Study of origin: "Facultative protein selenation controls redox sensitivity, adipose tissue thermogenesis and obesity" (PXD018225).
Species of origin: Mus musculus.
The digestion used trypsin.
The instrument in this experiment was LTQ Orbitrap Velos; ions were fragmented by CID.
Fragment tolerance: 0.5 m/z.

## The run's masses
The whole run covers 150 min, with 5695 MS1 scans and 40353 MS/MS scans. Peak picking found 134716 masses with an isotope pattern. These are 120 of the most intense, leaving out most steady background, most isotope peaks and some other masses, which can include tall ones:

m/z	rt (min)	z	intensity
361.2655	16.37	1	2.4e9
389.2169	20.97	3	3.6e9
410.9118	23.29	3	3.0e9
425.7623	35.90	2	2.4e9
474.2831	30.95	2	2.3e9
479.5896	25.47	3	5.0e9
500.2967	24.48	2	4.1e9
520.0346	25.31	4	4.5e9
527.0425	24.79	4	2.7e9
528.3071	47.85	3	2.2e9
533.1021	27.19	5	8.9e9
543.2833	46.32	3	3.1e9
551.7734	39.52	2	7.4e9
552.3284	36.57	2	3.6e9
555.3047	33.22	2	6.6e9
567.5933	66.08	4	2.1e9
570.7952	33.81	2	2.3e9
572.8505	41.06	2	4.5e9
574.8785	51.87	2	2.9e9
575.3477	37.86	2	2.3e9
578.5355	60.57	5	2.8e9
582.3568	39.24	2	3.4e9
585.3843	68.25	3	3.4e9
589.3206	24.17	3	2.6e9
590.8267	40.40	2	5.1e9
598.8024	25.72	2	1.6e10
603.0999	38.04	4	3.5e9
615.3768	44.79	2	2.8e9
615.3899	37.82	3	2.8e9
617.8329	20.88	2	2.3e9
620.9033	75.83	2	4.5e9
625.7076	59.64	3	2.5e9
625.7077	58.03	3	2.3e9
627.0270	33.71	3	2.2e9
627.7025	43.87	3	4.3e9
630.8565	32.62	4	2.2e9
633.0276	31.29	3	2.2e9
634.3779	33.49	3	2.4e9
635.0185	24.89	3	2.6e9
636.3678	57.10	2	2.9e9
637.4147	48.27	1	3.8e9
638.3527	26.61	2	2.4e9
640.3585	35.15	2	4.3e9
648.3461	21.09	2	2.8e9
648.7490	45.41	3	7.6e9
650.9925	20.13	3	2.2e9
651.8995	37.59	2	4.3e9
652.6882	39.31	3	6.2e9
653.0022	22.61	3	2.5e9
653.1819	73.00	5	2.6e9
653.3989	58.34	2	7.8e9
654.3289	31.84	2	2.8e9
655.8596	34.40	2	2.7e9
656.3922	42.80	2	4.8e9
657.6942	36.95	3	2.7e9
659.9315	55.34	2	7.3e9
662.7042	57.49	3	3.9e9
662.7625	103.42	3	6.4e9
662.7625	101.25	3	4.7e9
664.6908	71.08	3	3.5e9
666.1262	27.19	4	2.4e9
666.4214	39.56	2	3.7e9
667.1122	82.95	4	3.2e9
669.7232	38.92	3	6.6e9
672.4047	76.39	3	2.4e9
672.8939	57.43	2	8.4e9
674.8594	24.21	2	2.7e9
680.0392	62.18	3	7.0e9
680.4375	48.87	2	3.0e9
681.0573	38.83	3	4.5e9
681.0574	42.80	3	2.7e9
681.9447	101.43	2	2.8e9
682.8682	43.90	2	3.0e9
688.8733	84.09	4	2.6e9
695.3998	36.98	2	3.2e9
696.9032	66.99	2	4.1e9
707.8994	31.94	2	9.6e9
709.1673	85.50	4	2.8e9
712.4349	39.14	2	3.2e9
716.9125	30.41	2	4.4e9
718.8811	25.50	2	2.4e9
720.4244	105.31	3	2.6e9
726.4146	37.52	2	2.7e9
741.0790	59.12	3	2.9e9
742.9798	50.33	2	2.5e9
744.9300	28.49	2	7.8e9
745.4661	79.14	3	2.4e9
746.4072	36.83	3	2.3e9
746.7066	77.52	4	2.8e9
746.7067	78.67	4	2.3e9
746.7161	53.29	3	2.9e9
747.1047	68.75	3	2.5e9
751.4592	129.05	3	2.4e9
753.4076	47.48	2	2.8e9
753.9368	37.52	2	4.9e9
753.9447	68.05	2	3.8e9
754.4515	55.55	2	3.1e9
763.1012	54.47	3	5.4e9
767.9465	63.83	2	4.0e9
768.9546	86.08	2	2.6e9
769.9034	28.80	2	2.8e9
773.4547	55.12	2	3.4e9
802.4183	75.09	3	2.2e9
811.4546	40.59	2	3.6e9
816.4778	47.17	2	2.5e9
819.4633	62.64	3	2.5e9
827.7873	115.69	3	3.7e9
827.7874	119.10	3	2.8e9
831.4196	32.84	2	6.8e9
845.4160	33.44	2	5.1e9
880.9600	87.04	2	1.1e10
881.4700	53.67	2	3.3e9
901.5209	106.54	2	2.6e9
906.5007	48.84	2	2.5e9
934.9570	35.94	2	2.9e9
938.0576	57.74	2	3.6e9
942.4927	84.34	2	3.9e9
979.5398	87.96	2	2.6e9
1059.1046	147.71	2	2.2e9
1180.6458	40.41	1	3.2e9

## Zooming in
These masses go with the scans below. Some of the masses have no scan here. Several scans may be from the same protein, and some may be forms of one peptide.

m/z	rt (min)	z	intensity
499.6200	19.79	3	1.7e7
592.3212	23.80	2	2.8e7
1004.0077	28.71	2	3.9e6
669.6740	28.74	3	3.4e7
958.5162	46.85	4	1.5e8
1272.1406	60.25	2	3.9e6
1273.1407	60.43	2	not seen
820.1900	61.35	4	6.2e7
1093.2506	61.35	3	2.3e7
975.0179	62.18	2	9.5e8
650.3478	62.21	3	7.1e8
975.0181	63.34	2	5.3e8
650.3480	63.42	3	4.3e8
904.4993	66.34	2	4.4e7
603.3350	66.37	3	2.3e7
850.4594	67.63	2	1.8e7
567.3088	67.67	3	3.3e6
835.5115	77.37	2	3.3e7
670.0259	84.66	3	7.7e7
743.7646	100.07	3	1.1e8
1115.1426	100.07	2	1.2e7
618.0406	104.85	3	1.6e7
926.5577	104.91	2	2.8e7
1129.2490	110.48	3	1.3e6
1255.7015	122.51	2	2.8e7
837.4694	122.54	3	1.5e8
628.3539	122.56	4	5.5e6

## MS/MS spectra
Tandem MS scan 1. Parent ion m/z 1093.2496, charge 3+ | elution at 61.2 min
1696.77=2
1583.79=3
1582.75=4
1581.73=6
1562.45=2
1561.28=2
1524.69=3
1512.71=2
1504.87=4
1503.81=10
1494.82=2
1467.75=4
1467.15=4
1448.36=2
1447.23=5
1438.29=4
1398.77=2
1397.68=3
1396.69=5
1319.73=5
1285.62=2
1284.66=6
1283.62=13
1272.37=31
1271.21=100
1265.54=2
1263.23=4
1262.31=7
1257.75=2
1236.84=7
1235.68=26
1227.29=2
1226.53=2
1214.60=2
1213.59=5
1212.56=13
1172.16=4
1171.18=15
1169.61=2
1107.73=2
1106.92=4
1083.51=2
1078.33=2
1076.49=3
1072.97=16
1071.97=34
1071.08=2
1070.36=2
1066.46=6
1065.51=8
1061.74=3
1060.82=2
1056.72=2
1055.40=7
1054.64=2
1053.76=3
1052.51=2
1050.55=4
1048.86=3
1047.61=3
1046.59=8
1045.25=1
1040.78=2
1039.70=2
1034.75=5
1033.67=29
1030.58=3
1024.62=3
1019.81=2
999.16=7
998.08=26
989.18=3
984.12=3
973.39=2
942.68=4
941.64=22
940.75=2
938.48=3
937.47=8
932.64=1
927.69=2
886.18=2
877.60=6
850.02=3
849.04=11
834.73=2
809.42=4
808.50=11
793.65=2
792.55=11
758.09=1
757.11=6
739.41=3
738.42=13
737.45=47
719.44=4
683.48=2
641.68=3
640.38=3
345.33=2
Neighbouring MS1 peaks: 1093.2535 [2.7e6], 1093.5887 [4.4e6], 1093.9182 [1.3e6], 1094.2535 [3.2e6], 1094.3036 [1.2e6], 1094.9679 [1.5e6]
Interpreted peaks: 640.38 y6 | 737.45 y7 +P | 808.50 y8 +A | 937.47 y9 +E | 1065.51 y10 +Q | 1212.56 y11 +F | 1283.62 y12 +A | 1524.69 y14 +QL | 1581.73 y15 +G | 1467.15 y25^2+ | 1512.71 b9 | 792.55 b10^2+ +A | 1696.77 b11 +L | 849.04 b11^2+ | 941.64 b13^2+ +GQ | 998.08 b14^2+ +L | 1033.67 b15^2+ +A | 1171.18 b17^2+ +FQ | 1235.68 b18^2+ +E | 1271.21 b19^2+ +A | 1319.73 b20^2+ +P | 1447.23 b23^2+ +PGT | 1503.81 b24^2+ +L | 719.44 y7-H2O | 738.42 y7 13C | 809.42 y8 13C | 938.48 y9 13C | 1066.46 y10 13C | 1213.59 y11 13C | 1284.66 y12 13C | 1582.75 y15 13C
Best match: [TMT6plex]-DHK[TMT6plex]AENETEALGQLAFQEAPPGTLPR
Assignment confidence: confident

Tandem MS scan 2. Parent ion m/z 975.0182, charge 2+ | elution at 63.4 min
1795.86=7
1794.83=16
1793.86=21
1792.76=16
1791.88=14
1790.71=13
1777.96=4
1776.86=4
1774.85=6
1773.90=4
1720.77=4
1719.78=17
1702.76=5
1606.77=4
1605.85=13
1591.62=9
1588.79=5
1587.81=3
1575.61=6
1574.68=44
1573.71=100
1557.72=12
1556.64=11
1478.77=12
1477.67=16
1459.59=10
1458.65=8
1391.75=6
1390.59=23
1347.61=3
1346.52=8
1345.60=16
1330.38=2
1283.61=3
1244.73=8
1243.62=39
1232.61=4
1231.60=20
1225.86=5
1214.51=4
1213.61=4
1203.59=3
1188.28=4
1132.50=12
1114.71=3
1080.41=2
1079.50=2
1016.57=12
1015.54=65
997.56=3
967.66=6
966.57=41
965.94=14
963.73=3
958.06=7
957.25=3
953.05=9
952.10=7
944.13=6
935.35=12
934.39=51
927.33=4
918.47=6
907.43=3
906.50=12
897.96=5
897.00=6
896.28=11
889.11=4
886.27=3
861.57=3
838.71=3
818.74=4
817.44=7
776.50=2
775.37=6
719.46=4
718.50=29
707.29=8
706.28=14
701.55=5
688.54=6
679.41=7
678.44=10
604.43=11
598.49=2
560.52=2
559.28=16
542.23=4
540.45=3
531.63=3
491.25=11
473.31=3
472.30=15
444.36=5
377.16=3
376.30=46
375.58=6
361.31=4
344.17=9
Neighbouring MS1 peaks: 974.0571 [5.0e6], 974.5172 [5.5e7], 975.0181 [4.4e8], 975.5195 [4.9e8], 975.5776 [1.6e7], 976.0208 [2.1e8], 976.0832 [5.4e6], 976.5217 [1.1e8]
Interpreted peaks: 376.30 y1 +K[TMT6plex] | 491.25 y2 +D | 604.43 y3 +L | 718.50 y4 +N | 817.44 y5 +V | 918.47 y6 +T | 1015.54 y7 +P | 1243.62 y8 +C[Nethylmaleimide] | 1390.59 y9 +F | 1477.67 y10 +S | 1605.85 y11 +Q | 344.17 b1 +[TMT6plex]-N | 472.30 b2 +Q | 559.28 b3 +S | 706.28 b4 +F | 934.39 b5 +C[Nethylmaleimide] | 1132.50 b7 +PT | 1231.60 b8 +V | 1345.60 b9 +N | 1458.65 b10 +L | 1573.71 b11 +D | 997.56 y7-H2O | 1587.81 y11-H2O | 1588.79 y11-NH3 | 542.23 b3-NH3 | 1213.61 b8-H2O | 1556.64 b11-NH3 | 444.36 a2 | 678.44 a4 | 906.50 a5 | 1203.59 a8 | 965.94 p-H2O^2+ | 377.16 y1 13C | 707.29 b4 13C | 719.46 y4 13C | 935.35 b5 13C | 1016.57 y7 13C | 1232.61 b8 13C | 1244.73 y8 13C | 1346.52 b9 13C | 1391.75 y9 13C | 1478.77 y10 13C | 1557.72 b11-NH3 13C | 1574.68 b11 13C | 1606.77 y11 13C
Best match: [TMT6plex]-NQSFC[Nethylmaleimide]PTVNLDK[TMT6plex]
Assignment confidence: confident

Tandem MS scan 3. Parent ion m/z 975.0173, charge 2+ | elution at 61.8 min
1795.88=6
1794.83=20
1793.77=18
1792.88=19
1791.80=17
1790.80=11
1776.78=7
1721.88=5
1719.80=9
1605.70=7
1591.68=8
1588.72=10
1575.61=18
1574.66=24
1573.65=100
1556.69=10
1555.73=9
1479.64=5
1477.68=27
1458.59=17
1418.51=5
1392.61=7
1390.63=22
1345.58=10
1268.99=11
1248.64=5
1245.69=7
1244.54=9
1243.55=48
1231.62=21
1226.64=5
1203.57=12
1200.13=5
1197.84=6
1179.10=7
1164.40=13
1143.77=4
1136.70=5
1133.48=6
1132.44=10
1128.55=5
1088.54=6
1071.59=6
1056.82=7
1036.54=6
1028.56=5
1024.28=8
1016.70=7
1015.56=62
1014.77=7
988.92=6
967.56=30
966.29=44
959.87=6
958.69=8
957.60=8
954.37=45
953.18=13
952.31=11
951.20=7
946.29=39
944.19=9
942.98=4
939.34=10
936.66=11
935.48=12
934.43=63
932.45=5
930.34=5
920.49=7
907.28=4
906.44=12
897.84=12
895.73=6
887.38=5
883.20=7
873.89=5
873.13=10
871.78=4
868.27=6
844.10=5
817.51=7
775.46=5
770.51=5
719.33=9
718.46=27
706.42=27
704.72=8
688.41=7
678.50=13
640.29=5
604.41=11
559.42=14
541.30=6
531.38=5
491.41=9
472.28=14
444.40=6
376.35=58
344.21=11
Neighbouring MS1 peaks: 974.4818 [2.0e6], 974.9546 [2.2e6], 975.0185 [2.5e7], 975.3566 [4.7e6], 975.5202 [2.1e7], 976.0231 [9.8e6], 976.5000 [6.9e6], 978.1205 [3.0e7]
Same precursor as scan 2, but 2 min earlier. Shared peaks include that scan's y3, y4, y5, y7, y8, y9, y10 and y11.
Interpreted peaks: 376.35 y1 +K[TMT6plex] | 491.41 y2 +D | 604.41 y3 +L | 718.46 y4 +N | 817.51 y5 +V | 1015.56 y7 +PT | 1243.55 y8 +C[Nethylmaleimide] | 1390.63 y9 +F | 1477.68 y10 +S | 1605.70 y11 +Q | 344.21 b1 +[TMT6plex]-N | 472.28 b2 +Q | 559.42 b3 +S | 706.42 b4 +F | 934.43 b5 +C[Nethylmaleimide] | 1132.44 b7 +PT | 1231.62 b8 +V | 1345.58 b9 +N | 1458.59 b10 +L | 1573.65 b11 +D | 1226.64 y8-NH3 | 1588.72 y11-NH3 | 541.30 b3-H2O | 688.41 b4-H2O | 1555.73 b11-H2O | 1556.69 b11-NH3 | 444.40 a2 | 531.38 a3 | 678.50 a4 | 906.44 a5 | 1203.57 a8 | 966.29 p-H2O^2+ | 719.33 y4 13C | 935.48 b5 13C | 1016.70 y7 13C | 1133.48 b7 13C | 1244.54 y8 13C | 1574.66 b11 13C
Best match: [TMT6plex]-NQSFC[Nethylmaleimide]PTVNLDK[TMT6plex]
Assignment confidence: confident

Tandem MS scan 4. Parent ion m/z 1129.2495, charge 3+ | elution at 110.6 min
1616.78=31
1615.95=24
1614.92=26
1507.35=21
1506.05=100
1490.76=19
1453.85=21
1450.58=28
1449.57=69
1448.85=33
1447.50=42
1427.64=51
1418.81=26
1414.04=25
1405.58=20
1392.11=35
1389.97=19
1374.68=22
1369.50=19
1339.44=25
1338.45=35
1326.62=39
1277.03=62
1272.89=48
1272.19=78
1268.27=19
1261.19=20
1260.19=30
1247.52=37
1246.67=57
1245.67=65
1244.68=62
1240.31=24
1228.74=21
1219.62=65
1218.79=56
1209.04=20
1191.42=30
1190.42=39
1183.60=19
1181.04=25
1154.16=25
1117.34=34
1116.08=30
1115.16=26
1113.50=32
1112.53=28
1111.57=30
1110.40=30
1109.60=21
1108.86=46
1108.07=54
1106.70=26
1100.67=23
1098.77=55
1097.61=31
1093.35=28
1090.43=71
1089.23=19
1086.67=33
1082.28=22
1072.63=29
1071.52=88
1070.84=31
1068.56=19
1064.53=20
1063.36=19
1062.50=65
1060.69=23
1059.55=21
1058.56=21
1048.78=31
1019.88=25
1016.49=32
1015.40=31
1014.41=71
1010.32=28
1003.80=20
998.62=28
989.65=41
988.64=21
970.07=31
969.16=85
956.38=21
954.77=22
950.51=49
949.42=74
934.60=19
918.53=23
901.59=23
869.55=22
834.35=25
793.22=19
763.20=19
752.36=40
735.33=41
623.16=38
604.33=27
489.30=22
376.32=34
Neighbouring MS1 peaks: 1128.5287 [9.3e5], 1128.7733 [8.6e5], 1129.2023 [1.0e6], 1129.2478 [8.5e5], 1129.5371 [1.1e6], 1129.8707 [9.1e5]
Interpreted peaks: 376.32 y1 +K[TMT6plex] | 918.53 y6 | 989.65 y7 +A | 969.16 y15^2+ | 1019.88 y16^2+ +T | 1098.77 y18^2+ +TG | 1219.62 y20^2+ +LQ | 1277.03 y21^2+ +D | 1326.62 y22^2+ +V | 1392.11 y23^2+ +M | 604.33 b3 +[TMT6plex]-DMQ | 735.33 b4 +M | 834.35 b5 +V | 949.42 b6 +D | 1062.50 b7 +L | 1449.57 b11 | 1427.64 b24^2+ | 1506.05 b25^2+ +R | 1418.81 b24-H2O^2+ | 950.51 b6 13C | 1063.36 b7 13C | 1450.58 b11 13C
Best match: [TMT6plex]-DMQMVDLQTGTPWESVTFTALGTDRK[TMT6plex]
Assignment confidence: confident

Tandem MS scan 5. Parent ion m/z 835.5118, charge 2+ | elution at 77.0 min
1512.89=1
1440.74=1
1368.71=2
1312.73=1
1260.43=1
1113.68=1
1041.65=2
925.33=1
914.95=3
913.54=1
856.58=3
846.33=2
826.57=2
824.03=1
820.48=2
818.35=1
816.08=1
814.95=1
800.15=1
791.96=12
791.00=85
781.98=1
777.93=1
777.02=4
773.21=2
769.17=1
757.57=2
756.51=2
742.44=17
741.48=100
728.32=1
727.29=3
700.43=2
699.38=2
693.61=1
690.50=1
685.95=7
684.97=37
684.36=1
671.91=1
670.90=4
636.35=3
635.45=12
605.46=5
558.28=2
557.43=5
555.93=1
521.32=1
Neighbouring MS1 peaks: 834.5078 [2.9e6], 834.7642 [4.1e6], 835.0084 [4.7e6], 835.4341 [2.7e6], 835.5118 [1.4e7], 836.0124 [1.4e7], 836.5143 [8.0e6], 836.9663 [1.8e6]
Interpreted peaks: 856.58 b4 | 1041.65 b7 +GGA | 635.45 b8^2+ +C[Nethylmaleimide] | 1368.71 b9 +V | 684.97 b9^2+ | 741.48 b10^2+ +L | 791.00 b11^2+ +V | 826.57 p-H2O^2+
Best match: [TMT6plex]-IK[TMT6plex]GVGGAC[Nethylmaleimide]VLVA
Assignment confidence: confident

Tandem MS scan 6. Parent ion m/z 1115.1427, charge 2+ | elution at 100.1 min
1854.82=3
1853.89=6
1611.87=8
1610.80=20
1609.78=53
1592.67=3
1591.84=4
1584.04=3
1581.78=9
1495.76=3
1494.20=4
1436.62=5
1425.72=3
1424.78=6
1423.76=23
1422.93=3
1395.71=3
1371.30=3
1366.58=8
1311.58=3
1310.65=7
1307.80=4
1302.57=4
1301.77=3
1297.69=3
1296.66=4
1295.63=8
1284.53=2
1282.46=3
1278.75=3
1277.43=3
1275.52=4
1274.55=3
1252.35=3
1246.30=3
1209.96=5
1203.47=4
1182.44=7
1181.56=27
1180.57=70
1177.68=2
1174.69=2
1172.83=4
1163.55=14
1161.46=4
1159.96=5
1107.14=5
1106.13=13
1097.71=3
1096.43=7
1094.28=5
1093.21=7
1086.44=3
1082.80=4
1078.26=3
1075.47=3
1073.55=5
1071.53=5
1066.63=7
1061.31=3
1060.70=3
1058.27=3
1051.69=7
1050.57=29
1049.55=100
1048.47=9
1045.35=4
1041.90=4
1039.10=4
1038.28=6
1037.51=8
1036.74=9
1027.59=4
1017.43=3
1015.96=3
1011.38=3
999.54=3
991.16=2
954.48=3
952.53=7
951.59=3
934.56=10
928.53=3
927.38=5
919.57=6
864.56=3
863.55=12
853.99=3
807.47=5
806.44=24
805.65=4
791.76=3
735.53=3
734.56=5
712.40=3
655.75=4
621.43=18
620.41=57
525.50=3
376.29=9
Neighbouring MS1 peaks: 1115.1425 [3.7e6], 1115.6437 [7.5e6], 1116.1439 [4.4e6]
Interpreted peaks: 376.29 y1 +K[TMT6plex] | 620.41 y3 +PF | 806.44 y4 +W | 919.57 y5 +L | 1066.63 y6 +F | 1180.57 y7 +N | 1295.63 y8 +N[Deamidated] | 1495.76 y10 +EA | 734.56 b2 +[TMT6plex]-FK[TMT6plex] | 863.55 b3 +E | 934.56 b4 +A | 1049.55 b5 +N[Deamidated] | 1163.55 b6 +N | 1310.65 b7 +F | 1423.76 b8 +L | 1609.78 b9 +W | 1853.89 b11 +PF | 1048.47 y6-H2O | 1591.84 b9-H2O | 1395.71 a8 | 1581.78 a9 | 1106.13 p-H2O^2+ | 621.43 y3 13C | 735.53 b2 13C | 807.47 y4 13C | 864.56 b3 13C | 1050.57 b5 13C | 1181.56 y7 13C | 1296.66 y8 13C | 1311.58 b7 13C | 1424.78 b8 13C | 1592.67 b9-H2O 13C | 1610.80 b9 13C | 1854.82 b11 13C
Best match: [TMT6plex]-FK[TMT6plex]EAN[Deamidated]NFLWPFK[TMT6plex]
Assignment confidence: fairly confident
Alternative assignments: [TMT6plex]-FK[TMT6plex]EANN[Deamidated]FLWPFK[TMT6plex] [doubtful]

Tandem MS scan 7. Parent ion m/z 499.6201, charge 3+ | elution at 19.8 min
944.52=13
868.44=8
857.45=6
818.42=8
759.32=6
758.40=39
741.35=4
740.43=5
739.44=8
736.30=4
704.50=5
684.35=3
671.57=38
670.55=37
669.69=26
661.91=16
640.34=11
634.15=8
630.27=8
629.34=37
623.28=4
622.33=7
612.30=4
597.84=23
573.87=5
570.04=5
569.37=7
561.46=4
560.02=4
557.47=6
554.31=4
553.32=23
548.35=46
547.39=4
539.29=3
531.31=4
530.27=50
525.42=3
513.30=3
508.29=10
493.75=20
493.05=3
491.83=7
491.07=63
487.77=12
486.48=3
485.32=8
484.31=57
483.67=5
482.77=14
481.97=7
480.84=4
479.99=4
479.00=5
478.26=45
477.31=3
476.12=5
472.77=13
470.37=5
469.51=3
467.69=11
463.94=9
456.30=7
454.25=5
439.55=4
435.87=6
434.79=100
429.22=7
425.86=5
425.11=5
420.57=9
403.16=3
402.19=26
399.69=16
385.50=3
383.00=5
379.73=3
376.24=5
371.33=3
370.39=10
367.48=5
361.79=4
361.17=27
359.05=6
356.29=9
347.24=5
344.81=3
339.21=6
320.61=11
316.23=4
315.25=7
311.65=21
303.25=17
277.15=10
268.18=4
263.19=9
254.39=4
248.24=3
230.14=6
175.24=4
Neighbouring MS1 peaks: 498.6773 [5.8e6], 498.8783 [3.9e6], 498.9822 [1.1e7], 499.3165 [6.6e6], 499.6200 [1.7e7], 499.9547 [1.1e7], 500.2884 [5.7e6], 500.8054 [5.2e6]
Interpreted peaks: 303.25 y2 +QR | 402.19 y3 +V | 530.27 y4 +Q | 629.34 y5 +V | 758.40 y6 +E | 379.73 y6^2+ | 857.45 y7 +V | 429.22 y7^2+ | 944.52 y8 +S | 472.77 y8^2+ | 454.25 b2 +[TMT6plex]-HS | 553.32 b3 +V | 277.15 b3^2+ | 640.34 b4 +S | 320.61 b4^2+ | 739.44 b5 +V | 370.39 b5^2+ | 868.44 b6 +E | 434.79 b6^2+ | 484.31 b7^2+ +V | 548.35 b8^2+ +Q | 597.84 b9^2+ +V | 661.91 b10^2+ +Q | 463.94 y8-H2O^2+ | 622.33 b4-H2O | 361.17 b5-H2O^2+ | 339.21 a1 | 493.75 p-H2O^3+ | 403.16 y3 13C | 531.31 y4 13C | 554.31 b3 13C | 630.27 y5 13C | 759.32 y6 13C
Best match: [TMT6plex]-HSVSVEVQVQR
Assignment confidence: confident

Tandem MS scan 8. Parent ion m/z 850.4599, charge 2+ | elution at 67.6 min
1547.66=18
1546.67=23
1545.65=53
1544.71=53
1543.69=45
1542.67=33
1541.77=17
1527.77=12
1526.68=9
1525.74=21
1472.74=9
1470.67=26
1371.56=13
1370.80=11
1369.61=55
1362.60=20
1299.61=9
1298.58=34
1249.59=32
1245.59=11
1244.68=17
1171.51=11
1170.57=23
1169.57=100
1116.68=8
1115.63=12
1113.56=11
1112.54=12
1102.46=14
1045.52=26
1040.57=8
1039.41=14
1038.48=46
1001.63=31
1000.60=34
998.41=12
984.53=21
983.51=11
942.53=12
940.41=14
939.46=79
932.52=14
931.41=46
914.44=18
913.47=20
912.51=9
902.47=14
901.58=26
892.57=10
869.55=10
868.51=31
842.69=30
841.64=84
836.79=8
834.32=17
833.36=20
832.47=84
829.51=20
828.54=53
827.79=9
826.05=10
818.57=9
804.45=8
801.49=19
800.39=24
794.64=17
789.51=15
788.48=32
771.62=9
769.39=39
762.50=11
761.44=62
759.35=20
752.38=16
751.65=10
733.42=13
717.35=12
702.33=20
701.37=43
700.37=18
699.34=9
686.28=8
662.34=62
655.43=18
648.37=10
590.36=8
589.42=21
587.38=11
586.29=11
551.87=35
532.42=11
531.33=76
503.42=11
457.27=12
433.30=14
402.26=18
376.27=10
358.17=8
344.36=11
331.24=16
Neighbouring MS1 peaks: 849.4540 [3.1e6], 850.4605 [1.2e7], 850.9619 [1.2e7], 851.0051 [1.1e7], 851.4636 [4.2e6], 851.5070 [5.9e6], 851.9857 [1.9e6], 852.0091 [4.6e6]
Interpreted peaks: 655.43 y5 | 769.39 y6 +N | 868.51 y7 +V | 939.46 y8 +A | 1038.48 y9 +V | 1169.57 y10 +M | 1298.58 y11 +E | 1369.61 y12 +A | 331.24 b1 +[TMT6plex]-T | 402.26 b2 +A | 531.33 b3 +E | 662.34 b4 +M | 761.44 b5 +V | 832.47 b6 +A | 931.41 b7 +V | 1045.52 b8 +N | 1102.46 b9 +G | 1249.59 b10 +F | 1362.60 b11 +L | 1525.74 b12 +Y | 752.38 y6-NH3 | 913.47 b7-H2O | 733.42 a5 | 804.45 a6 | 841.64 p-H2O^2+ | 532.42 b3 13C | 762.50 b5 13C | 833.36 b6 13C | 869.55 y7 13C | 932.52 b7 13C | 940.41 y8 13C | 1039.41 y9 13C | 1170.57 y10 13C | 1299.61 y11 13C | 1370.80 y12 13C | 1526.68 b12 13C
Best match: [TMT6plex]-TAEMVAVNGFLYR
Assignment confidence: confident

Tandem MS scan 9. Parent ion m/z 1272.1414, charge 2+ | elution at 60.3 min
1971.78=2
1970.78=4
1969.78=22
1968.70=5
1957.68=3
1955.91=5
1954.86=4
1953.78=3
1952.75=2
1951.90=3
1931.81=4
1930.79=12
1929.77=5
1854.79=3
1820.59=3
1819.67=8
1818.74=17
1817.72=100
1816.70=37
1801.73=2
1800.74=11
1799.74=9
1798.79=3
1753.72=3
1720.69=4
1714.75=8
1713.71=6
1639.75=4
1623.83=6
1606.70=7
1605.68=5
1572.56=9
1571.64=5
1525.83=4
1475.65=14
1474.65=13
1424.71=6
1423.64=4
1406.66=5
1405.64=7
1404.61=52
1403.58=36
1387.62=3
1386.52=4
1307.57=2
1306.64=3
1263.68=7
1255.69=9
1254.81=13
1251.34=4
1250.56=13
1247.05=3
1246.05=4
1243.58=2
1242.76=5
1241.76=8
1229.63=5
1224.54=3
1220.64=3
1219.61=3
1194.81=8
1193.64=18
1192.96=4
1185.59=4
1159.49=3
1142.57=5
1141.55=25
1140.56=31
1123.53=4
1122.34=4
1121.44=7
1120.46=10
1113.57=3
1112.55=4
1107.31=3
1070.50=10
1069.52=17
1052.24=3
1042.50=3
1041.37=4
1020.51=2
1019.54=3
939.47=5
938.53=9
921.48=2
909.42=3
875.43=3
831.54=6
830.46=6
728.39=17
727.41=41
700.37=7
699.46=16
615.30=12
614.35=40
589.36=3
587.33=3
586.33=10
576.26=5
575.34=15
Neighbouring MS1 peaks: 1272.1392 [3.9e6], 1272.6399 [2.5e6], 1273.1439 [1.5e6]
Interpreted peaks: 575.34 y5 | 1019.54 y9 | 1120.46 y10 +T | 1403.58 y13 +PSV | 1474.65 y14 +A | 1605.68 y15 +M | 1816.70 y17 +PN | 614.35 b4 | 727.41 b5 +I | 938.53 b7 +PN | 1069.52 b8 +M | 1140.56 b9 +A | 1423.64 b12 +PSV | 1386.52 y13-NH3 | 1798.79 y17-H2O | 1799.74 y17-NH3 | 921.48 b7-NH3 | 1123.53 b9-NH3 | 1220.64 b10-NH3 | 1951.90 b17-NH3 | 586.33 a4 | 699.46 a5 | 1112.55 a9 | 576.26 y5 13C | 615.30 b4 13C | 728.39 b5 13C | 939.47 b7 13C | 1020.51 y9 13C | 1070.50 b8 13C | 1121.44 y10 13C | 1141.55 b9 13C | 1387.62 y13-NH3 13C | 1475.65 y14 13C | 1800.74 y17-NH3 13C | 1952.75 b17-NH3 13C
Best match: [TMT6plex]-TGPEIPNMAPSVTNNTDLTDAR
Assignment confidence: confident

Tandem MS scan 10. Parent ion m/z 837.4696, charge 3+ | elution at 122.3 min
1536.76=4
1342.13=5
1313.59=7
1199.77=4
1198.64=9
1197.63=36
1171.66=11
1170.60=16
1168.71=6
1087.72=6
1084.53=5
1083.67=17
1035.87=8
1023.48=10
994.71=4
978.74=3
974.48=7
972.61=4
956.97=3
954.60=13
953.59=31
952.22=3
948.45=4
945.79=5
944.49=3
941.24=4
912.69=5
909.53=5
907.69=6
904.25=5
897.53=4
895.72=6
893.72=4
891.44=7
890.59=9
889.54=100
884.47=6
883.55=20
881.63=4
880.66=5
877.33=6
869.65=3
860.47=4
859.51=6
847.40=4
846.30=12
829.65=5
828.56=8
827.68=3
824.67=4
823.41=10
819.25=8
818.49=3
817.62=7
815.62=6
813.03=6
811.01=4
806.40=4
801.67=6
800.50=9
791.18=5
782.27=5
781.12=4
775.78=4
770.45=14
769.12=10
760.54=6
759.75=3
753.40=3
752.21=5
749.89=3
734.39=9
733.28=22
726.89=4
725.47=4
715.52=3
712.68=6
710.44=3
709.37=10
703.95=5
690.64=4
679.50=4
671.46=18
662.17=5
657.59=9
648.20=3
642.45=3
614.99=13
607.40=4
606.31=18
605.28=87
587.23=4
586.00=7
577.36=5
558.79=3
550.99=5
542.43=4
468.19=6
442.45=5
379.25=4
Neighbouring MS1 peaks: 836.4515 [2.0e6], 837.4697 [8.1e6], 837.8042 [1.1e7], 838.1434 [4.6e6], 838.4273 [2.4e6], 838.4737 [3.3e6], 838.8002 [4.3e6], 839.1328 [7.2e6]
Interpreted peaks: 379.25 y3 +GFR | 605.28 y5 +PE | 733.28 y6 +Q | 846.30 y7 +L | 974.48 y8 +Q | 1313.59 y11 +PEL | 657.59 y11^2+ | 642.45 b4 | 770.45 b5 +Q | 883.55 b6 +I | 1083.67 b8 +AE | 1197.63 b9 +N | 1536.76 b12 +PEL | 769.12 b12^2+ | 889.54 b14^2+ +QL | 953.59 b15^2+ +Q | 606.31 y5 13C | 734.39 y6 13C | 847.40 y7 13C | 884.47 b6 13C | 1084.53 b8 13C | 1198.64 b9 13C
Best match: [TMT6plex]-VSLLQIAENPELQLQPEGFR
Assignment confidence: confident

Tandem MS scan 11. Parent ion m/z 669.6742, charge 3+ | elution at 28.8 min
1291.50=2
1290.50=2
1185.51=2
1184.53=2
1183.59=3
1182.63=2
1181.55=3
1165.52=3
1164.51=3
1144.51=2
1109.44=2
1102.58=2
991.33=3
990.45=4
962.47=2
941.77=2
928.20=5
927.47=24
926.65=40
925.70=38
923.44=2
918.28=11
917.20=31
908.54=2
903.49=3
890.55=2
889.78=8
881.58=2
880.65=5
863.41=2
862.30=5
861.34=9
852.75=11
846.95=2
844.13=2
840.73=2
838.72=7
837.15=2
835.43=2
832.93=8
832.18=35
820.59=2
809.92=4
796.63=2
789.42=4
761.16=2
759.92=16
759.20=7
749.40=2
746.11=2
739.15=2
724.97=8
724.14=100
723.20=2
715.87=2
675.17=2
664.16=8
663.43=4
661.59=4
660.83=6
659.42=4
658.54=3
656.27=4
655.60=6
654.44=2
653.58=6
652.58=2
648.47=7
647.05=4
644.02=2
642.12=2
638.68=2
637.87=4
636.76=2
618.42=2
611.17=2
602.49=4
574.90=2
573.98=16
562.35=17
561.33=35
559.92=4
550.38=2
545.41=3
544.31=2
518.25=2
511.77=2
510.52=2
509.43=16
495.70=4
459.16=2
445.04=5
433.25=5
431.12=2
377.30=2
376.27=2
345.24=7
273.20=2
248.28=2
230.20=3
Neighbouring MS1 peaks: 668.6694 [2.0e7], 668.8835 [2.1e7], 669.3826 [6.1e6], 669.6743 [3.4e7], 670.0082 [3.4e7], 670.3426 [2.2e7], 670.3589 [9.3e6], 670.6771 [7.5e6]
Interpreted peaks: 561.33 y4 | 861.34 y7 +GQD | 990.45 y8 +E | 495.70 y8^2+ | 739.15 y10^2+ +K[TMT6plex]E | 832.18 y11^2+ +W | 345.24 b1 +[TMT6plex]-D | 509.43 b4^2+ +WK[TMT6plex]E | 573.98 b5^2+ +E | 602.49 b6^2+ +G | 724.14 b8^2+ +QD | 852.75 b10^2+ +AW | 917.20 b11^2+ +E | 544.31 y4-NH3 | 562.35 y4 13C | 862.30 y7 13C | 991.33 y8 13C
Best match: [TMT6plex]-DWK[TMT6plex]EEGQDAWER
Assignment confidence: confident

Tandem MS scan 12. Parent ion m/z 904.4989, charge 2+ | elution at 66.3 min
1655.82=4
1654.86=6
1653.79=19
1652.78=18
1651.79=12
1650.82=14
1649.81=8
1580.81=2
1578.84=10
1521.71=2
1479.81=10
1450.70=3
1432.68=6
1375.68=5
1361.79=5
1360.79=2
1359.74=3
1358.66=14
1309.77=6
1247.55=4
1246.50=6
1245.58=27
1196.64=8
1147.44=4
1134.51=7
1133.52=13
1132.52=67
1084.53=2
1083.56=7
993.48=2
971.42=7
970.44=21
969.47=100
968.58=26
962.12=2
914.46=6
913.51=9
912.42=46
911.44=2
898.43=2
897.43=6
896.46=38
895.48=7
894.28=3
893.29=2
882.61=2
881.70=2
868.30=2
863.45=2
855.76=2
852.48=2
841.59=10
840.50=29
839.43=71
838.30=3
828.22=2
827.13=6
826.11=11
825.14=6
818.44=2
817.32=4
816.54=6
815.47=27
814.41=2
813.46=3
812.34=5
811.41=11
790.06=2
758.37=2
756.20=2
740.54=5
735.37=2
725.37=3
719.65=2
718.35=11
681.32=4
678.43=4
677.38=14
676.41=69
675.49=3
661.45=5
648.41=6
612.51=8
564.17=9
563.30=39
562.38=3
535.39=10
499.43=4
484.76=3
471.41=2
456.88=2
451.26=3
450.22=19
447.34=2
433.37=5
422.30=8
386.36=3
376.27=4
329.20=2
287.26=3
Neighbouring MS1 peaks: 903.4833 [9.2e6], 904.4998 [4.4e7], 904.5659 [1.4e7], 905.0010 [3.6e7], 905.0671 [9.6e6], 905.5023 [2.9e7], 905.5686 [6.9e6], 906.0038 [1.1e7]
Interpreted peaks: 376.27 y1 +K[TMT6plex] | 433.37 y2 +G | 661.45 y3 +C[Nethylmaleimide] | 718.35 y4 +G | 815.47 y5 +P | 912.42 y6 +P | 969.47 y7 +G | 1132.52 y8 +Y | 1245.58 y9 +L | 1358.66 y10 +L | 1521.71 y11 +Y | 287.26 b1 +[TMT6plex]-G | 450.22 b2 +Y | 563.30 b3 +L | 676.41 b4 +L | 839.43 b5 +Y | 896.46 b6 +G | 993.48 b7 +P | 1375.68 b10 +PGC[Nethylmaleimide] | 1432.68 b11 +G | 422.30 a2 | 535.39 a3 | 648.41 a4 | 811.41 a5 | 451.26 b2 13C | 564.17 b3 13C | 677.38 b4 13C | 816.54 y5 13C | 840.50 b5 13C | 897.43 b6 13C | 913.51 y6 13C | 970.44 y7 13C | 1133.52 y8 13C | 1246.50 y9 13C | 1359.74 y10 13C
Best match: [TMT6plex]-GYLLYGPPGC[Nethylmaleimide]GK[TMT6plex]
Assignment confidence: confident

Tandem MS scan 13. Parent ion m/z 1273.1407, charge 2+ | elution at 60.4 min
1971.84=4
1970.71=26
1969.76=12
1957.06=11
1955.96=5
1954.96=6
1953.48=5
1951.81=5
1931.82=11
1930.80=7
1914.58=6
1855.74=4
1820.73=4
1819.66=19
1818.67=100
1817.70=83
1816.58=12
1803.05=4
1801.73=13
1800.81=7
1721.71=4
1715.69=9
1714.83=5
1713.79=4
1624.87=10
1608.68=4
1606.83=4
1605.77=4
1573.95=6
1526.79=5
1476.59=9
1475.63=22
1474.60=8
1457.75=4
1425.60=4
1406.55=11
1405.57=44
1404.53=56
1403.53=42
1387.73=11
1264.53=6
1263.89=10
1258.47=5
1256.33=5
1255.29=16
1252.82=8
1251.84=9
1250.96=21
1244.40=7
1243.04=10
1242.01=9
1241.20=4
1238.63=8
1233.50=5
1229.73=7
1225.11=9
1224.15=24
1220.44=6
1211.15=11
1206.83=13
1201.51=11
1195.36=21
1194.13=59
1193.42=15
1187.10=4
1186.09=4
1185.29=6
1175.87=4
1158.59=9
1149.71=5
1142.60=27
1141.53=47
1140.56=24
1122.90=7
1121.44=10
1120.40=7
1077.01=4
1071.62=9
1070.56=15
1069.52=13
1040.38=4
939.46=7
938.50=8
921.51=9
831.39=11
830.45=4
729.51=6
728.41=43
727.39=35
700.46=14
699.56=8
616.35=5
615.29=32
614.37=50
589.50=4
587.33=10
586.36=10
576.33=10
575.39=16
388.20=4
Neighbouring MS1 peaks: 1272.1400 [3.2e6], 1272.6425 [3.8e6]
Interpreted peaks: 575.39 y5 | 1121.44 y10 | 1404.53 y13 +PSV | 1475.63 y14 +A | 1817.70 y17 +PNM | 1930.80 y18 +I | 388.20 b2 +[TMT6plex]-TG | 614.37 b4 +PE | 727.39 b5 +I | 938.50 b7 +PN | 1069.52 b8 +M | 1140.56 b9 +A | 1969.76 b17 | 1457.75 y14-H2O | 1800.81 y17-NH3 | 921.51 b7-NH3 | 1951.81 b17-H2O | 586.36 a4 | 699.56 a5 | 1263.89 p-H2O^2+ | 1405.57 y13 13C | 1476.59 y14 13C | 1818.67 y17 13C
Best match: [TMT6plex]-TGPEIPNMAPSVTNN[Deamidated]TDLTDAR via the M+1 peak
Assignment confidence: tentative
Alternative assignments: [TMT6plex]-TGPEIPNMAPSVTN[Deamidated]NTDLTDAR via the M+1 peak [doubtful]; [TMT6plex]-TGPEIPN[Deamidated]MAPSVTNNTDLTDAR via the M+1 peak [doubtful]

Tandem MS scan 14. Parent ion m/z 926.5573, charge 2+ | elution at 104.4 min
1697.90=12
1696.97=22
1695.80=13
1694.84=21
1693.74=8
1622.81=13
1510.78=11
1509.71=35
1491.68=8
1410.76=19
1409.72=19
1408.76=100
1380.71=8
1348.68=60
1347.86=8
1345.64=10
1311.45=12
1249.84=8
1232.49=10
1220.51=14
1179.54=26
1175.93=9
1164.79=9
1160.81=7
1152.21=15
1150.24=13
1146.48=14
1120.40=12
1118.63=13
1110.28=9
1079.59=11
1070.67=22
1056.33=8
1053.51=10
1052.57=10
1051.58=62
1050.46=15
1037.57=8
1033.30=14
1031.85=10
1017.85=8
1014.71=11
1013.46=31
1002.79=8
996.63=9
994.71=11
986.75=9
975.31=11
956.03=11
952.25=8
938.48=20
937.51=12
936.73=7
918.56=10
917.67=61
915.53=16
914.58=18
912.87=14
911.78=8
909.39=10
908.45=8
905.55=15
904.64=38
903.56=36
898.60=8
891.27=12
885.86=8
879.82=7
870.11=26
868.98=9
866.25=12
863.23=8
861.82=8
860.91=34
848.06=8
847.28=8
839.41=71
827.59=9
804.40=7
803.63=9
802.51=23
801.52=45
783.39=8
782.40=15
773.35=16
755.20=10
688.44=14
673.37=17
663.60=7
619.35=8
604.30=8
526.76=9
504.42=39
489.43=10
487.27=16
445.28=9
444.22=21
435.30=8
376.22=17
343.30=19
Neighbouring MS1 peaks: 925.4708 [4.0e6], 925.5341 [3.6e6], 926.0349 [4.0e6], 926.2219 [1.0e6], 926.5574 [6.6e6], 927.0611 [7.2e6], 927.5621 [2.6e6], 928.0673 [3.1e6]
Interpreted peaks: 376.22 y1 +K[TMT6plex] | 504.42 y2 +Q | 619.35 y3 +D | 782.40 y4 +Y | 839.41 y5 +G | 938.48 y6 +V | 1051.58 y7 +L | 1164.79 y8 +I | 1408.76 y10 +PF | 1509.71 y11 +T | 343.30 b1 +[TMT6plex]-L | 444.22 b2 +T | 688.44 b4 +PF | 801.52 b5 +I | 914.58 b6 +L | 1070.67 b8 +VG | 1348.68 b10 +YD | 487.27 y2-NH3 | 1491.68 y11-H2O | 917.67 p-H2O^2+ | 445.28 b2 13C | 802.51 b5 13C | 1052.57 y7 13C | 1409.72 y10 13C | 1510.78 y11 13C
Best match: [TMT6plex]-LTPFILVGYDQK[TMT6plex]
Assignment confidence: confident

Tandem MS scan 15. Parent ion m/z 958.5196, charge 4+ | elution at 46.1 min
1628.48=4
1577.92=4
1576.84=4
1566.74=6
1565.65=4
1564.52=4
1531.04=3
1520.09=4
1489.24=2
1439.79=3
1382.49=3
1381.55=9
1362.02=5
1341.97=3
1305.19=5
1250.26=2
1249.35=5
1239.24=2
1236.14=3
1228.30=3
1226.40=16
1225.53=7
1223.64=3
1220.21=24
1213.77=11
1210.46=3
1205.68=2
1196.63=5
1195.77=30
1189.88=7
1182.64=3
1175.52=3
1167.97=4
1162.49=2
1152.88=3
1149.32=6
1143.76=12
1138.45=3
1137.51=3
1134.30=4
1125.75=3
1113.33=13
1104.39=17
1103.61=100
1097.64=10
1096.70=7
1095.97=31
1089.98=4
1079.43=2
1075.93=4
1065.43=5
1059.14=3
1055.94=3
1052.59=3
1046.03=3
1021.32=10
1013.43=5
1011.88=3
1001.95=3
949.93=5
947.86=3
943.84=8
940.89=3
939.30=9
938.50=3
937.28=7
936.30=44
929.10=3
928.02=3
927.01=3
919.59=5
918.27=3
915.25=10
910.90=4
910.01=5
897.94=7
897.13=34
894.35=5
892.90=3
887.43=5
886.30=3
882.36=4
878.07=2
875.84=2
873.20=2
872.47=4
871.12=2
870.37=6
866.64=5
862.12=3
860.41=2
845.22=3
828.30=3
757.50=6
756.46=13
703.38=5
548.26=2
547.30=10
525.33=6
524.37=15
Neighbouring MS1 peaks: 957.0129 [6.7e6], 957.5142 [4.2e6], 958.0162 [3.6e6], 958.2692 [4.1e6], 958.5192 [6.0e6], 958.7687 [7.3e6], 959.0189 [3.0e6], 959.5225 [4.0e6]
Interpreted peaks: none
Best match: unassigned

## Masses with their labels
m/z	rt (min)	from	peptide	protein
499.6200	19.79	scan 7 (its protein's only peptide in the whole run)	[TMT6plex]-HSVSVEVQVQR	Pard3 (rests on one peptide)
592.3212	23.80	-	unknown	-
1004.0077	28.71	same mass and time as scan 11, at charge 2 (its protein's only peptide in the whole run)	[TMT6plex]-DWK[TMT6plex]EEGQDAWER	Oasl2 (rests on one peptide)
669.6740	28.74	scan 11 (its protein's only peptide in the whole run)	[TMT6plex]-DWK[TMT6plex]EEGQDAWER	Oasl2 (rests on one peptide)
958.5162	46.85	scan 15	unknown	-
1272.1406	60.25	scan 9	[TMT6plex]-TGPEIPNMAPSVTNNTDLTDAR	Golga1
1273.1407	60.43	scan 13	[TMT6plex]-TGPEIPNMAPSVTNN[Deamidated]TDLTDAR via the M+1 peak (uncertain)	Golga1
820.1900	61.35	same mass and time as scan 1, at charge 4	[TMT6plex]-DHK[TMT6plex]AENETEALGQLAFQEAPPGTLPR	Klhdc7a
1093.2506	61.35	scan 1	[TMT6plex]-DHK[TMT6plex]AENETEALGQLAFQEAPPGTLPR	Klhdc7a
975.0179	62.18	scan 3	[TMT6plex]-NQSFC[Nethylmaleimide]PTVNLDK[TMT6plex]	Rpl27a
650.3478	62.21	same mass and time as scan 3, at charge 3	[TMT6plex]-NQSFC[Nethylmaleimide]PTVNLDK[TMT6plex]	Rpl27a
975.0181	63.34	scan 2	[TMT6plex]-NQSFC[Nethylmaleimide]PTVNLDK[TMT6plex]	Rpl27a
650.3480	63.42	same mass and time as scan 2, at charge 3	[TMT6plex]-NQSFC[Nethylmaleimide]PTVNLDK[TMT6plex]	Rpl27a
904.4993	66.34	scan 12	[TMT6plex]-GYLLYGPPGC[Nethylmaleimide]GK[TMT6plex]	Bcs1l
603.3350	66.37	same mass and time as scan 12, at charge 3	[TMT6plex]-GYLLYGPPGC[Nethylmaleimide]GK[TMT6plex]	Bcs1l
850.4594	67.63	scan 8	[TMT6plex]-TAEMVAVNGFLYR	Klhdc7a
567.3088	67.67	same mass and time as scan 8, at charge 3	[TMT6plex]-TAEMVAVNGFLYR	Klhdc7a
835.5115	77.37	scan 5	[TMT6plex]-IK[TMT6plex]GVGGAC[Nethylmaleimide]VLVA	Rpl27a
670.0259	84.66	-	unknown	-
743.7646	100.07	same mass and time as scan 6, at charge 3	[TMT6plex]-FK[TMT6plex]EAN[Deamidated]NFLWPFK[TMT6plex] (site uncertain)	Rpl7
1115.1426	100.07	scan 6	[TMT6plex]-FK[TMT6plex]EAN[Deamidated]NFLWPFK[TMT6plex] (site uncertain)	Rpl7
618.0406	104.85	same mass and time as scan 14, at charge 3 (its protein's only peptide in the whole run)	[TMT6plex]-LTPFILVGYDQK[TMT6plex]	Ca4 (rests on one peptide)
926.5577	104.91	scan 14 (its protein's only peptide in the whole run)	[TMT6plex]-LTPFILVGYDQK[TMT6plex]	Ca4 (rests on one peptide)
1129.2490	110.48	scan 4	[TMT6plex]-DMQMVDLQTGTPWESVTFTALGTDRK[TMT6plex]	Bcs1l
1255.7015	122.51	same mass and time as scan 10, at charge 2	[TMT6plex]-VSLLQIAENPELQLQPEGFR	Klhdc7a
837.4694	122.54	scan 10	[TMT6plex]-VSLLQIAENPELQLQPEGFR	Klhdc7a
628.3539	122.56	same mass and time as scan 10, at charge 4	[TMT6plex]-VSLLQIAENPELQLQPEGFR	Klhdc7a

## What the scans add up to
- Scans 1, 8 and 10: 3 peptides of Kelch domain-containing protein 7A (Klhdc7a, A2APT9). These scans cover residues 56-81, 360-379 and 665-677 of its 773 residues.
- Scans 2, 3 and 5: 2 peptides of Large ribosomal subunit protein uL15 (Rpl27a, P14115). These scans cover residues 66-77 and 137-148 of its 148 residues.
- Scans 4 and 12: 2 peptides of Mitochondrial chaperone BCS1 (Bcs1l, Q9CZP5). These scans cover residues 120-145 and 225-236 of its 418 residues.